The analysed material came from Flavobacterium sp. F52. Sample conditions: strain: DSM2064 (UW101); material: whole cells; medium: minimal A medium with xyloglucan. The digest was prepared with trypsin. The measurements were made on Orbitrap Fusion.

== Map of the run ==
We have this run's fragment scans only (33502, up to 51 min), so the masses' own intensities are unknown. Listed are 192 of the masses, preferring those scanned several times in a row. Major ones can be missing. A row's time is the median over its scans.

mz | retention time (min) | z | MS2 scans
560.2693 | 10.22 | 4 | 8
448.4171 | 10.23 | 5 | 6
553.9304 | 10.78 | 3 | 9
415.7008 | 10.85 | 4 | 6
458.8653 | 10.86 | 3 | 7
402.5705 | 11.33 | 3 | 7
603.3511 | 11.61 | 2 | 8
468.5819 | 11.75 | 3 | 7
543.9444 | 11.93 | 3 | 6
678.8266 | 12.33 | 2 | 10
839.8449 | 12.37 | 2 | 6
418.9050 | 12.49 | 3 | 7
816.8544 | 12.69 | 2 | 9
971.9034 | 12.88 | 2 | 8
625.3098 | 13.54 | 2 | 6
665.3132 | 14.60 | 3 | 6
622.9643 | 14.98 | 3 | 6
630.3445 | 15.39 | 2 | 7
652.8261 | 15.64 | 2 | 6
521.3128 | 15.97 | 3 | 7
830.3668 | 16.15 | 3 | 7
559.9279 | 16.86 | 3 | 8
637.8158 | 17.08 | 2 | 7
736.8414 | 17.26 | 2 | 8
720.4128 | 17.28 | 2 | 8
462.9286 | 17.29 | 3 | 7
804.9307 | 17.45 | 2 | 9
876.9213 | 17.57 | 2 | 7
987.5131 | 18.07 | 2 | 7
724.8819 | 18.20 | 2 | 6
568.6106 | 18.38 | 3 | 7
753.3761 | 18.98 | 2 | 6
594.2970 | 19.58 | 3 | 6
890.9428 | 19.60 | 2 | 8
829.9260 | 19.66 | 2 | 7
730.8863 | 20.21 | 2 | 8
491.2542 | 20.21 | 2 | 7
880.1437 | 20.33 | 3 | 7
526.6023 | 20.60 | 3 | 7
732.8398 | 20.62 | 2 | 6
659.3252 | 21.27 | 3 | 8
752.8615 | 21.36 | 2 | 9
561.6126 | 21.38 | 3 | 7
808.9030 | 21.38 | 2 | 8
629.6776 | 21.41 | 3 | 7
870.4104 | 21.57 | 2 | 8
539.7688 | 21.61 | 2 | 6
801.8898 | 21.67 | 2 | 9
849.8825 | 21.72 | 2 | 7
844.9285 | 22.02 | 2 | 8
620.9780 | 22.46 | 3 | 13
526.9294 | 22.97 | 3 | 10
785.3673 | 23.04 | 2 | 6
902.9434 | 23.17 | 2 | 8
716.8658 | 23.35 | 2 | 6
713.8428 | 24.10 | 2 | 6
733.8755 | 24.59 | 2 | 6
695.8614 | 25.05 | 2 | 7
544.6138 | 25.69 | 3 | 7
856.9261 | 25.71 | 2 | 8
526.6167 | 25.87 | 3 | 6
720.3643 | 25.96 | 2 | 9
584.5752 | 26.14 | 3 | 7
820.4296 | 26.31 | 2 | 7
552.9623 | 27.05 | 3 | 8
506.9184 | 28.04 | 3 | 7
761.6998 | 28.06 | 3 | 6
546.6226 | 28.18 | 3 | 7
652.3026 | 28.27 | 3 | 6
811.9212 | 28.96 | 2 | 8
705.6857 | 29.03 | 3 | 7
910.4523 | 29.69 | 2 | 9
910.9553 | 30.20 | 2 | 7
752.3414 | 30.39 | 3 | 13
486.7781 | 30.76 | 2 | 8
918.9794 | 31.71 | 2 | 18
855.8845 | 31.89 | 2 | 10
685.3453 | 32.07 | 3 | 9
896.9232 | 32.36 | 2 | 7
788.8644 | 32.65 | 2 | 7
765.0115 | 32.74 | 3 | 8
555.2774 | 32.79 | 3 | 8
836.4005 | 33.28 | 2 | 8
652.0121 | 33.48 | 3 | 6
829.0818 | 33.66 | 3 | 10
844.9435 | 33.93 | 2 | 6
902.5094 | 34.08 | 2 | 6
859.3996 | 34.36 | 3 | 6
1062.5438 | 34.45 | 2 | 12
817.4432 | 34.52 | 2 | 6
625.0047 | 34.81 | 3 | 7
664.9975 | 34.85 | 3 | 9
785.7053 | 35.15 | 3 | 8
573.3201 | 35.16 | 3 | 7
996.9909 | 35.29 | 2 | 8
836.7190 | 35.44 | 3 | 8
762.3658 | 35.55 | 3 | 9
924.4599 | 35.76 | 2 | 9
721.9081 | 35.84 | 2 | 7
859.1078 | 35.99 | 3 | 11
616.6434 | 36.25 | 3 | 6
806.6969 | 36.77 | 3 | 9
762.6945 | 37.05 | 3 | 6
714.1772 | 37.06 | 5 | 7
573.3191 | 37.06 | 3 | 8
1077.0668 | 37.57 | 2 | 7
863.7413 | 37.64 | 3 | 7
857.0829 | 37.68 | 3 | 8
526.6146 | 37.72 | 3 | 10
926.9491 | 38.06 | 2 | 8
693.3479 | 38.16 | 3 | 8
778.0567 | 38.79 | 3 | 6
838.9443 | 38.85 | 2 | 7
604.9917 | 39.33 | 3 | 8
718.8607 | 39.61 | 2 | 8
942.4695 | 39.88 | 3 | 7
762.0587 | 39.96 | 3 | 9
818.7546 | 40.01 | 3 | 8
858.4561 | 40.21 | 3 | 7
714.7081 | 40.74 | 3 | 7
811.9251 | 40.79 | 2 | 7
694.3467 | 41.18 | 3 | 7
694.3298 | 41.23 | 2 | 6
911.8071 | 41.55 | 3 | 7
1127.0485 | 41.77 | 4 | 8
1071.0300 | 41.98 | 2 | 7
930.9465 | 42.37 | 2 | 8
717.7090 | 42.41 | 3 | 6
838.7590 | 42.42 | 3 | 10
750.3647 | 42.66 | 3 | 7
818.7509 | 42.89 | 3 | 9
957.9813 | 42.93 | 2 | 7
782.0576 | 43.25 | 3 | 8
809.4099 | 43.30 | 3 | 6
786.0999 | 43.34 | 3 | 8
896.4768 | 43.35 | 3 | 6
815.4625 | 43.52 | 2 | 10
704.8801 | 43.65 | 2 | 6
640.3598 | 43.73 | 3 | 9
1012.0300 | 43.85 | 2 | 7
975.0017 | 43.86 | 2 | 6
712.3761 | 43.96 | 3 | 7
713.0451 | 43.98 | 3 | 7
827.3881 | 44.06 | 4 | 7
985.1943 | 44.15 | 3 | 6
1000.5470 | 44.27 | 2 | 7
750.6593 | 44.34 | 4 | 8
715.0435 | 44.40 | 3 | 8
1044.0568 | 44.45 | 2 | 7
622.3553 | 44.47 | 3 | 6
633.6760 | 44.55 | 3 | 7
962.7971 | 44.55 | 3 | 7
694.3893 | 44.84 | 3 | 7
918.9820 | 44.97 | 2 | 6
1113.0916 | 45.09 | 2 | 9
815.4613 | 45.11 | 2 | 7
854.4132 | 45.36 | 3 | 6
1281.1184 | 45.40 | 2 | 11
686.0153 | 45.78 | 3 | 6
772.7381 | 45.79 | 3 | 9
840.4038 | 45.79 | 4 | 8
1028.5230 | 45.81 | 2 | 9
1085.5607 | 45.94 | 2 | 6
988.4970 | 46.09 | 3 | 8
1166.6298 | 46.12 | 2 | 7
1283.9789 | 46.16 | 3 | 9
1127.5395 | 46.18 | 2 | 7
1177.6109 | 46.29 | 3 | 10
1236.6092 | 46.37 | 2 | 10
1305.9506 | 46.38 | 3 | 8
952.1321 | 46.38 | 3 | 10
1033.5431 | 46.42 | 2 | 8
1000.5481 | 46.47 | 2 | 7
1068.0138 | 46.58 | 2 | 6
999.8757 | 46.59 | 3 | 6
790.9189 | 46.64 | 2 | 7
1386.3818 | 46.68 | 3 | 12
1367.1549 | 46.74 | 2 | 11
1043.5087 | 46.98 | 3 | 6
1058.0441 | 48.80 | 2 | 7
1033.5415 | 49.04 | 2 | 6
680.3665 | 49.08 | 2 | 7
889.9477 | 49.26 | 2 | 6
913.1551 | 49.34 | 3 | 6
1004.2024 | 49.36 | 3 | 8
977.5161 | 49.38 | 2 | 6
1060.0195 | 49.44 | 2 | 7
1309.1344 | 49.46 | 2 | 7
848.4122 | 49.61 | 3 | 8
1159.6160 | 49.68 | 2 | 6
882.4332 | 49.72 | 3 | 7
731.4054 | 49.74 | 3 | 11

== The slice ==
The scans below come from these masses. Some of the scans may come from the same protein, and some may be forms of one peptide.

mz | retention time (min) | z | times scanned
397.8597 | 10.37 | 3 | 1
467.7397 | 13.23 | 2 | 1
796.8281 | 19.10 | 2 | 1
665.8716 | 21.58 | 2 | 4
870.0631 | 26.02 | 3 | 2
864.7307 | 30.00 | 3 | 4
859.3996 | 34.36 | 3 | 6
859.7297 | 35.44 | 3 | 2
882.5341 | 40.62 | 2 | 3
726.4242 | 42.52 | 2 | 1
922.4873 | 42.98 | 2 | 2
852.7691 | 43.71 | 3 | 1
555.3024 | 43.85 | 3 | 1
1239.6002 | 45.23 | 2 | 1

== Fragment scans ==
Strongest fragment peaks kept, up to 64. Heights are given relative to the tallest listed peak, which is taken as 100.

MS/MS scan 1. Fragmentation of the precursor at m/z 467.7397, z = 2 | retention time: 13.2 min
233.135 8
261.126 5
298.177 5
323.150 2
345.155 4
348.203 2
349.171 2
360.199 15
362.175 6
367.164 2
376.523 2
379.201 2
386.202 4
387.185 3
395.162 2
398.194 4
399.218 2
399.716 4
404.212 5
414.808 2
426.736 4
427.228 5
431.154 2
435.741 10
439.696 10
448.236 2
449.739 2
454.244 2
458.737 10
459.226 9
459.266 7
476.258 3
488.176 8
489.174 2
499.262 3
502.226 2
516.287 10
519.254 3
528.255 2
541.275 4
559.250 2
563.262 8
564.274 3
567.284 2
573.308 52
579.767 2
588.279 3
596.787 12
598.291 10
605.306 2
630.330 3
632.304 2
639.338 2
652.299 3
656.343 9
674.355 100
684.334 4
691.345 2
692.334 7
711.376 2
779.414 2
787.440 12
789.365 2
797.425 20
Assignment: M(ox)LTGGVGAGR
Certainty: 0.99
Other contenders: nothing close
Ion assignments: 261.126 [b2], 298.177 [b3-CH4SO], 360.199 [y4], 362.175 [b3], 435.741 [p-CH4SO(2+)], 458.737 [p-H2O(2+)], 459.226 [p-NH3(2+)], 459.266 [y5], 499.262 [y6-NH3], 516.287 [y6], 573.308 [y7], 632.304 [b7], 656.343 [y8-H2O], 674.355 [y8], 787.440 [y9]

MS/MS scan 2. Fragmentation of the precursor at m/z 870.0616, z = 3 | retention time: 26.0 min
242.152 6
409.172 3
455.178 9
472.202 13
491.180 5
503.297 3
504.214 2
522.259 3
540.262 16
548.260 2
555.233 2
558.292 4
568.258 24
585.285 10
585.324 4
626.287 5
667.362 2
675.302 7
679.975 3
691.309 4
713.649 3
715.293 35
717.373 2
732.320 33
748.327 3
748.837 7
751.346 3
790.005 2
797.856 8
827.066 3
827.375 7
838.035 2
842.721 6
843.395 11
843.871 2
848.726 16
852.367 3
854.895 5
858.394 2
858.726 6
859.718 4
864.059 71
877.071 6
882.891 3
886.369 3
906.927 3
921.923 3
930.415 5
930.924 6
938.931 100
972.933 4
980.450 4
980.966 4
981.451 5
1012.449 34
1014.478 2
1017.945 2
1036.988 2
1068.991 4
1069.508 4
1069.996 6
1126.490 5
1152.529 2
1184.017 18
Assignment: QLDDIM(ox)PANVNTEM(ox)SNHYNITR
Certainty: 0.90
Other contenders: nothing close
Source protein: Alanine dehydrogenase (SAMN02927916_3103, A0ABY0LWC5, Flavobacterium anhuiense)
Ion assignments: 242.152 [b2], 455.178 [b4-NH3], 472.202 [b4], 491.180 [DDIM(ox) internal], 503.297 [y4], 568.258 [b5-NH3], 585.285 [b5], 691.309 [y11(2+)], 715.293 [b6-NH3], 732.320 [b6], 748.327 [y12(2+)], 827.375 [y21(3+)], 848.726 [p-CH4SO(3+)], 864.059 [p-H2O(3+)], 906.927 [y16-CH4SO(2+)], 930.415 [y16-NH3(2+)], 930.924 [y16-NH3(2+) isotope], 938.931 [y16(2+)], 980.450 [y17-CH4SO(2+)], 1012.449 [y17(2+)], 1036.988 [y18-CH4SO(2+)], 1068.991 [y18(2+)], 1184.017 [y20(2+)]

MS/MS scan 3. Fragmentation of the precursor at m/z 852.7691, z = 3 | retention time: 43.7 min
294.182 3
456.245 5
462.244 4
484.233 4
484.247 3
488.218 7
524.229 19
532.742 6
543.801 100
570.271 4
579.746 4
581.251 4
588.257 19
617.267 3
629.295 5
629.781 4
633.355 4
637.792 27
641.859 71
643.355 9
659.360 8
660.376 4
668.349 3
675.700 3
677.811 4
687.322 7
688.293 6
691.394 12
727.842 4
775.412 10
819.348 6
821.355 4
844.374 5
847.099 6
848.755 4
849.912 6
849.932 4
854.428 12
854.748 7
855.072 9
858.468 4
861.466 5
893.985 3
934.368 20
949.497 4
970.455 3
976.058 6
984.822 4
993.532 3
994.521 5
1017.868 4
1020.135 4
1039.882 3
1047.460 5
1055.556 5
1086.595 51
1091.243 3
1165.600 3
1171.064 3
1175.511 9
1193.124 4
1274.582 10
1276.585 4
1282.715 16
Assignment: WTSQNAMDLQVPVPTIDAAVIMR
Certainty: 0.90
Other contenders: nothing close
Ion assignments: 294.182 [PVP internal], 456.245 [DLQV internal], 488.218 [MDLQ internal], 543.801 [y10(2+)], 617.267 [b5], 641.859 [y12(2+)], 643.355 [y6-NH3], 691.394 [y13(2+)], 775.412 [y7], 819.348 [b7], 847.099 [p-NH3(3+)], 934.368 [b8], 1047.460 [b9], 1086.595 [y10], 1175.511 [b10], 1274.582 [b11], 1282.715 [y12]

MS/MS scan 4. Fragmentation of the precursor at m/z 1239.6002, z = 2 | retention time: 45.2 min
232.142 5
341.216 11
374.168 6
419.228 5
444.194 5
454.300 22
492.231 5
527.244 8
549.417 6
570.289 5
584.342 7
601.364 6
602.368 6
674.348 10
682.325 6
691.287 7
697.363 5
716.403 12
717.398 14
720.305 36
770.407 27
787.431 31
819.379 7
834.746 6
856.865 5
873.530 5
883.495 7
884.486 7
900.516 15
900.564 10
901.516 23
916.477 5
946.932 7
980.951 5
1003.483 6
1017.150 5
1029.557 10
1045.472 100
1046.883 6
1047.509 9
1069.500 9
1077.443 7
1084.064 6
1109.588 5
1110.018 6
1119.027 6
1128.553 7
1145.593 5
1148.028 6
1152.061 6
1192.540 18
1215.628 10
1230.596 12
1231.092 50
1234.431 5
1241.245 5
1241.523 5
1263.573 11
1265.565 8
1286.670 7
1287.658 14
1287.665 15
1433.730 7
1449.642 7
Assignment: QIVLFDAIEDAAFPEVNNMEGR
Certainty: 0.99
Other contenders: nothing close
Source protein: Phosphoenolpyruvate carboxylase (SAMN02927916_1975, A0ABY0LN10, Flavobacterium anhuiense)
Ion assignments: 232.142 [y2], 341.216 [b3], 374.168 [FPE internal], 454.300 [b4], 492.231 [y4], 584.342 [b5-NH3], 601.364 [b5], 716.403 [b6], 720.305 [y6], 770.407 [b7-NH3], 787.431 [b7], 819.379 [y7], 883.495 [b8-NH3], 900.516 [b8], 1029.557 [b9], 1045.472 [y9], 1069.500 [y19(2+)], 1110.018 [y20-H2O(2+)], 1119.027 [y20(2+)], 1192.540 [y10], 1215.628 [b11], 1230.596 [p-H2O(2+)], 1231.092 [p-NH3(2+)], 1263.573 [y11], 1286.670 [b12], 1433.730 [b13], 1449.642 [y13]

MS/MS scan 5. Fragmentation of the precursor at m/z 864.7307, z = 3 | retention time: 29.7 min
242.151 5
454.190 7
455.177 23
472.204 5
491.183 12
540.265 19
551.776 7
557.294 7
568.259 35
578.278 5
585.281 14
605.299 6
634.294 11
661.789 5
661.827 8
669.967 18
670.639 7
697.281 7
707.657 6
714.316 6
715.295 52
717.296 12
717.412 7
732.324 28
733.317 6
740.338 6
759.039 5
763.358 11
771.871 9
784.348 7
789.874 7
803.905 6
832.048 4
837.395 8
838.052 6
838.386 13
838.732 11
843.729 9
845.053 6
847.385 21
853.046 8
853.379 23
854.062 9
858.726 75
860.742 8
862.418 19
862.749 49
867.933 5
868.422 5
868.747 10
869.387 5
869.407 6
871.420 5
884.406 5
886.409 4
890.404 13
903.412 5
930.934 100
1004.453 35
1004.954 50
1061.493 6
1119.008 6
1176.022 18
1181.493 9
Relative to scan 2, the neutral mass is about 15.99 Da lighter. Recurring here: that scan's b2, b4, b5 and b6. Shifted by that mass, divided by the ion's charge: that scan's y12(2+) to 740.338, y16(2+) to 930.934, y17(2+) to 1004.453, y20(2+) to 1176.022.
Assignment: QLDDIM(ox)PANVNTEMSNHYNITR
Certainty: 0.90
Other contenders: nothing close
Source protein: Alanine dehydrogenase (SAMN02927916_3103, A0ABY0LWC5, Flavobacterium anhuiense)
Ion assignments: 242.151 [b2], 454.190 [b4-H2O], 455.177 [b4-NH3], 472.204 [b4], 491.183 [DDIM(ox) internal], 557.294 [a5], 568.259 [y9(2+)], 585.281 [b5], 714.316 [b6-H2O], 715.295 [b6-NH3], 732.324 [b6], 740.338 [y12(2+)], 784.348 [y20(3+)], 789.874 [y13(2+)], 838.386 [y14-NH3(2+)], 858.726 [p-H2O(3+)], 930.934 [y16(2+)], 1004.453 [y17(2+)], 1004.954 [y17(2+) isotope], 1176.022 [y20(2+)]

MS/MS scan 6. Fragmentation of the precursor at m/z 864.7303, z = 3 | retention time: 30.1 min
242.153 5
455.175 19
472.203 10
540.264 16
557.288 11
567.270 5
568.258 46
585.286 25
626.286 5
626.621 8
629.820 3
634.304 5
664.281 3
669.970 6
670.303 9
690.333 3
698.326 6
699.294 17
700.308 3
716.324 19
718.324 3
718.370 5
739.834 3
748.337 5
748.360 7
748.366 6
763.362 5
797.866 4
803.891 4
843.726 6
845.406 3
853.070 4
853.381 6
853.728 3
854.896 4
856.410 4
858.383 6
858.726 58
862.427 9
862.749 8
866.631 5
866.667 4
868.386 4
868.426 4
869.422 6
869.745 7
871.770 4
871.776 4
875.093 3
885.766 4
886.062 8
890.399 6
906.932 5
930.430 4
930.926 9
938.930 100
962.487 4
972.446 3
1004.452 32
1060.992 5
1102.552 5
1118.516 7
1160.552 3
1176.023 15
The same precursor as scan 5 and at about the same time. A modification may sit on another residue here, which would move the fragments between the two sites. Shared peaks include that scan's b2, b4, b5, y17(2+) and y20(2+).
Assignment: QLDDIMPANVNTEM(ox)SNHYNITR
Certainty: 0.90
Other contenders: nothing close
Source protein: Alanine dehydrogenase (SAMN02927916_3103, A0ABY0LWC5, Flavobacterium anhuiense)
Ion assignments: 242.153 [b2], 455.175 [b4-NH3], 472.203 [b4], 557.288 [a5], 567.270 [b5-H2O], 568.258 [b5-NH3], 585.286 [b5], 698.326 [b6-H2O], 699.294 [b6-NH3], 716.324 [b6], 748.337 [y12(2+)], 797.866 [y13(2+)], 854.896 [y14(2+)], 858.726 [p-H2O(3+)], 890.399 [y15(2+)], 906.932 [y16-CH4SO(2+)], 930.430 [y16-NH3(2+)], 930.926 [y16-NH3(2+) isotope], 938.930 [y16(2+)], 1004.452 [y17(2+)], 1060.992 [y18(2+)], 1118.516 [y19(2+)], 1176.023 [y20(2+)]

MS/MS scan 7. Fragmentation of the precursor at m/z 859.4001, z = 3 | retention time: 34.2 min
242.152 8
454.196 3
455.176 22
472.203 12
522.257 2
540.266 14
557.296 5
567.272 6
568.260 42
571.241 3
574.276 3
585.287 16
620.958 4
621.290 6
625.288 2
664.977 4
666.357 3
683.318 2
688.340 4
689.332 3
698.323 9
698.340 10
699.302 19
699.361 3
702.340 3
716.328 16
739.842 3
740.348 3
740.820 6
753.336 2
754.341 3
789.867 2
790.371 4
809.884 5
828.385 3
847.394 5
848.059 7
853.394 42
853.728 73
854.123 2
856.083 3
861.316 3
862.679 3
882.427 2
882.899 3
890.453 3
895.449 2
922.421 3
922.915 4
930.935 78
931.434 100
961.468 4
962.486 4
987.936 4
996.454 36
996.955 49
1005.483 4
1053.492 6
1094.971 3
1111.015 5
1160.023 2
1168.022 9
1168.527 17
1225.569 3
Relative to scan 6, this peptide measures about 15.99 Da lighter. Recurring here: that scan's b2, b4, b5 and b6. Shifted by that mass, divided by the ion's charge: scan 6's y13(2+) to 789.867, y16(2+) to 930.935, y17(2+) to 996.454, y20(2+) to 1168.022.
Assignment: QLDDIMPANVNTEMSNHYNITR
Certainty: 0.90
Other contenders: nothing close
Source protein: Alanine dehydrogenase (SAMN02927916_3103, A0ABY0LWC5, Flavobacterium anhuiense)
Ion assignments: 242.152 [b2], 454.196 [b4-H2O], 455.176 [b4-NH3], 472.203 [b4], 557.296 [a5], 567.272 [b5-H2O], 568.260 [y9(2+)], 585.287 [b5], 666.357 [y5], 683.318 [y11(2+)], 698.323 [b6-H2O], 699.302 [b6-NH3], 716.328 [b6], 789.867 [y13(2+)], 790.371 [y13(2+) isotope], 853.394 [p-H2O(3+)], 853.728 [p-NH3(3+)], 922.421 [y16-NH3(2+)], 922.915 [y16-NH3(2+) isotope], 930.935 [y16(2+)], 931.434 [y16(2+) isotope], 987.936 [y17-NH3(2+)], 996.454 [y17(2+)], 996.955 [y17(2+) isotope], 1168.022 [y20(2+)], 1168.527 [y20(2+) isotope]

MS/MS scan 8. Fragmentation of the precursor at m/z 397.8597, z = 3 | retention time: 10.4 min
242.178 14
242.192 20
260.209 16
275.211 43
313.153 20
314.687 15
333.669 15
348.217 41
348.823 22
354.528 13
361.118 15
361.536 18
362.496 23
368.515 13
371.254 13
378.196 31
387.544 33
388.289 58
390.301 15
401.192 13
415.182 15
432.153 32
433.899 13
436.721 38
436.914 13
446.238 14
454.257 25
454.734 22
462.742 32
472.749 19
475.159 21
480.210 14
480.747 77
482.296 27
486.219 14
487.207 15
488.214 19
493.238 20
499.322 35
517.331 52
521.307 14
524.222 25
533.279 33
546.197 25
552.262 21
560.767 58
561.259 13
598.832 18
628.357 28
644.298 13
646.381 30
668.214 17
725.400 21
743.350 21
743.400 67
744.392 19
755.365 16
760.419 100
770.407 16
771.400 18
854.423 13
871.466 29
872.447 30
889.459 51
Assignment: AC(cam)AENEELKK
Certainty: 0.99
Other contenders: nothing close
Source protein: Alanine dehydrogenase (SAMN02927916_3103, A0ABY0LWC5, Flavobacterium anhuiense)
Ion assignments: 275.211 [y2], 314.687 [y5-H2O(2+)], 361.118 [C(cam)AE internal], 388.289 [y3], 432.153 [b4], 436.721 [y7-NH3(2+)], 475.159 [C(cam)AEN internal], 480.747 [y8(2+)], 486.219 [NEEL internal], 499.322 [y4-H2O], 517.331 [y4], 546.197 [b5], 552.262 [y9-NH3(2+)], 560.767 [y9(2+)], 628.357 [y5-H2O], 646.381 [y5], 743.400 [y6-NH3], 760.419 [y6], 871.466 [y7-H2O], 872.447 [y7-NH3], 889.459 [y7]

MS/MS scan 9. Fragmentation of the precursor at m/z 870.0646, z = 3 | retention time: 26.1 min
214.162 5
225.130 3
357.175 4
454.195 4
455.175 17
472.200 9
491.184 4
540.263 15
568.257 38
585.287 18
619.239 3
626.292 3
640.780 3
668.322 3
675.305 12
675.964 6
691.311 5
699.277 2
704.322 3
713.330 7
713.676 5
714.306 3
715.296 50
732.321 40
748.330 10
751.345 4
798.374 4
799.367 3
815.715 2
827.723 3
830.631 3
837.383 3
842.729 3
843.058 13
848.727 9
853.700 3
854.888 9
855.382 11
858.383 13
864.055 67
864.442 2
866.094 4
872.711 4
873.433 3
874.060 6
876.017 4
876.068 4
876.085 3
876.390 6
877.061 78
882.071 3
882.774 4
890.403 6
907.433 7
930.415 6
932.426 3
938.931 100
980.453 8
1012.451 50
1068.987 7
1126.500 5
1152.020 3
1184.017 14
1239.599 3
The same precursor as scan 2 and at about the same time. Recurring here: that scan's b5, b6, y11(2+), y12(2+), y16(2+), y17(2+), y18(2+) and y20(2+).
Assignment: QLDDIM(ox)PANVNTEM(ox)SNHYNITR
Certainty: 0.90
Other contenders: nothing close
Source protein: Alanine dehydrogenase (SAMN02927916_3103, A0ABY0LWC5, Flavobacterium anhuiense)
Ion assignments: 357.175 [b3], 454.195 [b4-H2O], 455.175 [b4-NH3], 472.200 [b4], 568.257 [b5-NH3], 585.287 [b5], 640.780 [y10(2+)], 668.322 [b6-CH4SO], 691.311 [y11(2+)], 704.322 [a6], 714.306 [b6-H2O], 715.296 [b6-NH3], 732.321 [b6], 748.330 [y12(2+)], 848.727 [p-CH4SO(3+)], 854.888 [y14(2+)], 855.382 [y14(2+) isotope], 864.055 [p-H2O(3+)], 890.403 [y15(2+)], 930.415 [y16-NH3(2+)], 938.931 [y16(2+)], 980.453 [y17-CH4SO(2+)], 1012.451 [y17(2+)], 1068.987 [y18(2+)], 1126.500 [y19(2+)], 1152.020 [y20-CH4SO(2+)], 1184.017 [y20(2+)]

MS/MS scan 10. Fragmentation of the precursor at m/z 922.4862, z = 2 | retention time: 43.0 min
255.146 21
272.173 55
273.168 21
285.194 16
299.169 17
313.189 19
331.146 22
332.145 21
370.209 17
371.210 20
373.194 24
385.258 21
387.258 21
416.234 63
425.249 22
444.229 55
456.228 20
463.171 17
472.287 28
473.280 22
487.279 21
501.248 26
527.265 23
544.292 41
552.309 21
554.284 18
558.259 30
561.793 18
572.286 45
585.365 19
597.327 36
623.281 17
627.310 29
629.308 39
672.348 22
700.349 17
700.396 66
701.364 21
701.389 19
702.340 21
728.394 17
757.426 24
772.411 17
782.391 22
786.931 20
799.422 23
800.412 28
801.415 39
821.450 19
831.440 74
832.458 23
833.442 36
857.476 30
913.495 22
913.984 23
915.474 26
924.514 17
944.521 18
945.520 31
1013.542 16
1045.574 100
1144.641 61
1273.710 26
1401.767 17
Assignment: MAAGLGAQVTIMDLSLPR
Certainty: 0.99
Other contenders: nothing close
Source protein: Alanine dehydrogenase (SAMN02927916_3103, A0ABY0LWC5, Flavobacterium anhuiense)
Ion assignments: 255.146 [y2-NH3], 272.173 [y2], 299.169 [AQV internal], 313.189 [AAGL internal], 331.146 [b4], 370.209 [LGAQ internal], 385.258 [y3], 416.234 [a5], 444.229 [b5], 472.287 [y4], 501.248 [b6], 544.292 [a7], 554.284 [b7-H2O], 572.286 [b7], 585.365 [y5], 672.348 [a8], 700.349 [b8], 700.396 [y6], 757.426 [y14(2+)], 782.391 [b9-NH3], 799.422 [b9], 821.450 [y16(2+)], 831.440 [y7], 913.495 [p-H2O(2+)], 913.984 [p-NH3(2+)], 944.521 [y8], 1013.542 [b11], 1045.574 [y9], 1144.641 [y10]

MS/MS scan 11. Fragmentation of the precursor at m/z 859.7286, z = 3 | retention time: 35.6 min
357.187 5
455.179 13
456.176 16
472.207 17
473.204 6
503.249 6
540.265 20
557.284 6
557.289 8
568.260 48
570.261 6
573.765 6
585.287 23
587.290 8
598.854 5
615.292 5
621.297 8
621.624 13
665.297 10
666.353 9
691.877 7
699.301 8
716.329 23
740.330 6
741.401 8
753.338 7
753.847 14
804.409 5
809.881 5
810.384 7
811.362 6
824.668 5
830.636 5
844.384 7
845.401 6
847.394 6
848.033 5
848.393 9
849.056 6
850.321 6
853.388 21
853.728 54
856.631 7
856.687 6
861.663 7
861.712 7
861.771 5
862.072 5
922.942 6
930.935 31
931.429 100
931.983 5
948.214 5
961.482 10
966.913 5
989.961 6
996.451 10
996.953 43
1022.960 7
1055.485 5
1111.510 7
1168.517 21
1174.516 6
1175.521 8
Assignment: QLDDIMPANVNTEMSN(deam)HYNITR
Certainty: 0.40
Other contenders: QLDDIMPANVNTEMSNHYN(deam)ITR 0.25; QLDDIMPAN(deam)VNTEMSNHYNITR 0.10
Source protein: Alanine dehydrogenase (SAMN02927916_3103, A0ABY0LWC5, Flavobacterium anhuiense), if the peptide is right
Ion assignments for the leading candidate: 455.179 [b4-NH3], 472.207 [b4], 503.249 [y8(2+)], 557.289 [a5], 568.260 [b5-NH3], 585.287 [b5], 666.353 [y5], 699.301 [b6-NH3], 716.329 [b6], 847.394 [y14(2+)], 853.728 [p-H2O(3+)], 931.429 [y16(2+)], 996.953 [y17(2+)], 1168.517 [y20(2+)]

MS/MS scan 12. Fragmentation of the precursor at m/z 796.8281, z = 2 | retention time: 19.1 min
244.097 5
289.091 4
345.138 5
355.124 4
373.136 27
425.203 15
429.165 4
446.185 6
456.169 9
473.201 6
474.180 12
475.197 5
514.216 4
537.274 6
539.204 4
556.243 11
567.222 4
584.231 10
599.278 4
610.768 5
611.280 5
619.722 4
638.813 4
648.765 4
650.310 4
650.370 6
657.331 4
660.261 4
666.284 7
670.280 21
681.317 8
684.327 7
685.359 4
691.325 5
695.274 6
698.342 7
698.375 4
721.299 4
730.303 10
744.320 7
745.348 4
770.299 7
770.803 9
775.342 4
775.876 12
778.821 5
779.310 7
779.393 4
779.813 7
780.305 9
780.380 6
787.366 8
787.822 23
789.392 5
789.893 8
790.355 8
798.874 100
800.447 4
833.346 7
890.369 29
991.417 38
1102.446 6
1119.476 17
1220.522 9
Assignment: DQETQTGYNMYDK
Certainty: 0.99
Other contenders: nothing close
Ion assignments: 244.097 [b2], 345.138 [a3], 355.124 [b3-H2O], 373.136 [b3], 425.203 [y3], 446.185 [a4], 456.169 [b4-H2O], 474.180 [b4], 556.243 [y4], 584.231 [b5-H2O], 610.768 [y10(2+)], 666.284 [y11-H2O(2+)], 670.280 [y5], 730.303 [y12-H2O(2+)], 787.822 [p-H2O(2+)], 833.346 [y6], 890.369 [y7], 991.417 [y8], 1102.446 [y9-NH3], 1119.476 [y9], 1220.522 [y10]

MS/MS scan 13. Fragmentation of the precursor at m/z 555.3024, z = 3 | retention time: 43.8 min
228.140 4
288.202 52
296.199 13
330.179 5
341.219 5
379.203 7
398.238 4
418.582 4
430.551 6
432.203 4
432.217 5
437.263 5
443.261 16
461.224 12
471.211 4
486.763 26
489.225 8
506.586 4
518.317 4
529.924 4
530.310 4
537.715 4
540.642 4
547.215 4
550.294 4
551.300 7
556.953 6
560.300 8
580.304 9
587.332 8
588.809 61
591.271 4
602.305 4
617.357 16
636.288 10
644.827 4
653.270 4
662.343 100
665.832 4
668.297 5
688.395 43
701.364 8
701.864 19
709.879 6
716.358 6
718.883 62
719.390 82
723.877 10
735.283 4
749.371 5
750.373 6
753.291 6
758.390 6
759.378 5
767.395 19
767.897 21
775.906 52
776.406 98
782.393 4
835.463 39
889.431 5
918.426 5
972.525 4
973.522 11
Assignment: INLFGFHFATLDIR
Certainty: 0.99
Other contenders: nothing close
Source protein: Phosphoenolpyruvate carboxylase (SAMN02927916_1975, A0ABY0LN10, Flavobacterium anhuiense)
Ion assignments: 288.202 [y2], 341.219 [b3], 432.203 [FHF internal], 486.763 [y8(2+)], 489.225 [FGFH internal], 551.300 [y9-H2O(2+)], 560.300 [y9(2+)], 588.809 [y10(2+)], 617.357 [y5], 662.343 [y11(2+)], 688.395 [y6], 709.879 [y12-H2O(2+)], 718.883 [y12(2+)], 719.390 [y12(2+) isotope], 767.395 [y13-NH3(2+)], 767.897 [y13-NH3(2+) isotope], 775.906 [y13(2+)], 835.463 [y7], 972.525 [y8]

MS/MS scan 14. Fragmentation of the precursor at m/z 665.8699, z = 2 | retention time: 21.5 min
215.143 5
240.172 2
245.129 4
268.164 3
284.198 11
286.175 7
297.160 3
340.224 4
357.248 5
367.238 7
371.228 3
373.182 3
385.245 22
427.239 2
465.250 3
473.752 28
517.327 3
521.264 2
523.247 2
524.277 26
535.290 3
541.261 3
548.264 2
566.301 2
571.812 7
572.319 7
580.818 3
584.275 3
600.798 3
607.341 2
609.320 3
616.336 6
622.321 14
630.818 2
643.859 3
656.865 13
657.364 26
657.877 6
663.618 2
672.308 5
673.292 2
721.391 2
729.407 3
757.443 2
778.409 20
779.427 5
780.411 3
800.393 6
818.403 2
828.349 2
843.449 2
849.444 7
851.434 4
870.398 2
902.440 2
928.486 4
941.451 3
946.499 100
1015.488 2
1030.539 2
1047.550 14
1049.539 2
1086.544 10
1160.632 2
Assignment: VALTPAGVSEMKK
Certainty: 0.99
Other contenders: nothing close
Source protein: Alanine dehydrogenase (SAMN02927916_3103, A0ABY0LWC5, Flavobacterium anhuiense)
Ion assignments: 268.164 [ALT-H2O internal], 284.198 [b3], 286.175 [ALT internal], 357.248 [a4], 367.238 [b4-H2O], 385.245 [b4], 473.752 [y9(2+)], 524.277 [y10(2+)], 535.290 [y4], 541.261 [PAGVSE internal], 571.812 [y11-H2O(2+)], 572.319 [y11-H2O(2+) isotope], 580.818 [y11(2+)], 607.341 [y12-H2O(2+)], 616.336 [y12(2+)], 622.321 [y5], 656.865 [p-H2O(2+)], 657.364 [p-NH3(2+)], 721.391 [y6], 778.409 [y7], 849.444 [y8], 928.486 [y9-H2O], 946.499 [y9], 1047.550 [y10], 1160.632 [y11]

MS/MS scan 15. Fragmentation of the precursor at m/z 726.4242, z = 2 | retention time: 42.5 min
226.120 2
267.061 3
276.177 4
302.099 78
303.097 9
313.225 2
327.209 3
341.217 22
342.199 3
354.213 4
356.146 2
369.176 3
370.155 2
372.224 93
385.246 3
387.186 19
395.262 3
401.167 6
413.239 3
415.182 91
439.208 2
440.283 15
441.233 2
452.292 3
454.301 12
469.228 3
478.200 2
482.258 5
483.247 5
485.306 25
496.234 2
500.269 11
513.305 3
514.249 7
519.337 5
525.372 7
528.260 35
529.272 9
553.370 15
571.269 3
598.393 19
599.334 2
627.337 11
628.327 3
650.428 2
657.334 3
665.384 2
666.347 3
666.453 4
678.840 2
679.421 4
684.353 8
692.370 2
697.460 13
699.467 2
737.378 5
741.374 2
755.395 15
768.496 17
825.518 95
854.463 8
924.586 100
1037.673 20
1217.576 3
Assignment: DADLIVGAVLIPGAK
Certainty: 0.99
Other contenders: nothing close
Source protein: Alanine dehydrogenase (SAMN02927916_3103, A0ABY0LWC5, Flavobacterium anhuiense)
Ion assignments: 226.120 [PGA internal], 302.099 [b3], 341.217 [IVGA internal], 354.213 [y4-H2O], 372.224 [y4], 387.186 [a4], 413.239 [ADLI internal], 415.182 [b4], 485.306 [y5], 500.269 [a5], 519.337 [y11(2+)], 528.260 [b5], 598.393 [y6], 627.337 [b6], 666.347 [b7-H2O], 684.353 [b7], 697.460 [y7], 737.378 [b8-H2O], 755.395 [b8], 768.496 [y8], 825.518 [y9], 854.463 [b9], 924.586 [y10], 1037.673 [y11]

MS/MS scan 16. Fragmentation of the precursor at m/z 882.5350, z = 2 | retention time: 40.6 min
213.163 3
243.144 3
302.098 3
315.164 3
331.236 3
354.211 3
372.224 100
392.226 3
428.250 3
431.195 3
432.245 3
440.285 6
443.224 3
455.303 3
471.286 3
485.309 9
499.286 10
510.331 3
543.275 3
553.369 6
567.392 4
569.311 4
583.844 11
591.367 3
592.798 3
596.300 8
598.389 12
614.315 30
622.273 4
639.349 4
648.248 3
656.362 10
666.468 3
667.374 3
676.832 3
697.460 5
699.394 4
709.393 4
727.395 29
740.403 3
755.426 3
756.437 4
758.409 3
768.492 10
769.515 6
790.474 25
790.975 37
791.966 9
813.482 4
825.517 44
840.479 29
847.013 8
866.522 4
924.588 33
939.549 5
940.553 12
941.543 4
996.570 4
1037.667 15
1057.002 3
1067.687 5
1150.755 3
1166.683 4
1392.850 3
Compared with scan 15, this peptide measures about 312.22 Da heavier. Shared peaks include that scan's y4, y5, y6, y7, y8, y9, y10 and y11. Shifted by that mass: that scan's b3 to 614.315 (b6 here), b4 to 727.395 (b7 here), b5 to 840.479 (b8 here), b6 to 939.549 (b9 here), b7 to 996.570 (b10 here).
Assignment: AIKDADLIVGAVLIPGAK
Certainty: 0.99
Other contenders: nothing close
Source protein: Alanine dehydrogenase (SAMN02927916_3103, A0ABY0LWC5, Flavobacterium anhuiense)
Ion assignments: 302.098 [DAD internal], 315.164 [KDA internal], 354.211 [y4-H2O], 372.224 [y4], 428.250 [b4], 485.309 [y5], 499.286 [b5], 583.844 [b12(2+)], 596.300 [b6-H2O], 598.389 [y6], 614.315 [b6], 697.460 [y7], 709.393 [b7-H2O], 727.395 [b7], 768.492 [y8], 790.474 [y16(2+)], 790.975 [y16(2+) isotope], 825.517 [y9], 840.479 [b8], 847.013 [y17(2+)], 924.588 [y10], 939.549 [b9], 996.570 [b10], 1037.667 [y11], 1150.755 [y12], 1166.683 [b12], 1392.850 [b14]

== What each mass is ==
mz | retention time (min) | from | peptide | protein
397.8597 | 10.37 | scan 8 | AC(cam)AENEELKK | Alanine dehydrogenase (A0ABY0LWC5)
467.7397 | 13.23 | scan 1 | M(ox)LTGGVGAGR | -
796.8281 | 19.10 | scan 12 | DQETQTGYNMYDK | -
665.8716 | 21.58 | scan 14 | VALTPAGVSEMKK | Alanine dehydrogenase (A0ABY0LWC5)
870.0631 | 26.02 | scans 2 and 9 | QLDDIM(ox)PANVNTEM(ox)SNHYNITR | Alanine dehydrogenase (A0ABY0LWC5)
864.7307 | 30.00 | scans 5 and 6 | QLDDIM(ox)PANVNTEMSNHYNITR | Alanine dehydrogenase (A0ABY0LWC5)
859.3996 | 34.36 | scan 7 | QLDDIMPANVNTEMSNHYNITR | Alanine dehydrogenase (A0ABY0LWC5)
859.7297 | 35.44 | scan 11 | QLDDIMPANVNTEMSN(deam)HYNITR (only a guess) | Alanine dehydrogenase (A0ABY0LWC5), if the peptide is right
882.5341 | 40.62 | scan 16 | AIKDADLIVGAVLIPGAK | Alanine dehydrogenase (A0ABY0LWC5)
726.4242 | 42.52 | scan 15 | DADLIVGAVLIPGAK | Alanine dehydrogenase (A0ABY0LWC5)
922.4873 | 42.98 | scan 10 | MAAGLGAQVTIMDLSLPR | Alanine dehydrogenase (A0ABY0LWC5)
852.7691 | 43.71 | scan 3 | WTSQNAMDLQVPVPTIDAAVIMR | -
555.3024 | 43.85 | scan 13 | INLFGFHFATLDIR | Phosphoenolpyruvate carboxylase (A0ABY0LN10)
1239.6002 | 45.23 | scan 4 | QIVLFDAIEDAAFPEVNNMEGR | Phosphoenolpyruvate carboxylase (A0ABY0LN10)

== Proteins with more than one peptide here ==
- Scans 2, 5, 6, 7, 8, 9, 10, 14, 15 and 16: 6 peptides of Alanine dehydrogenase (SAMN02927916_3103, A0ABY0LWC5, Flavobacterium anhuiense). These scans cover residues 16-28, 186-203, 206-245 and 332-341 of its 372 residues. Scan 11 may belong here too.
- Scans 4 and 13: 2 peptides of Phosphoenolpyruvate carboxylase (SAMN02927916_1975, A0ABY0LN10, Flavobacterium anhuiense). These scans cover residues 91-112 and 347-360 of its 861 residues.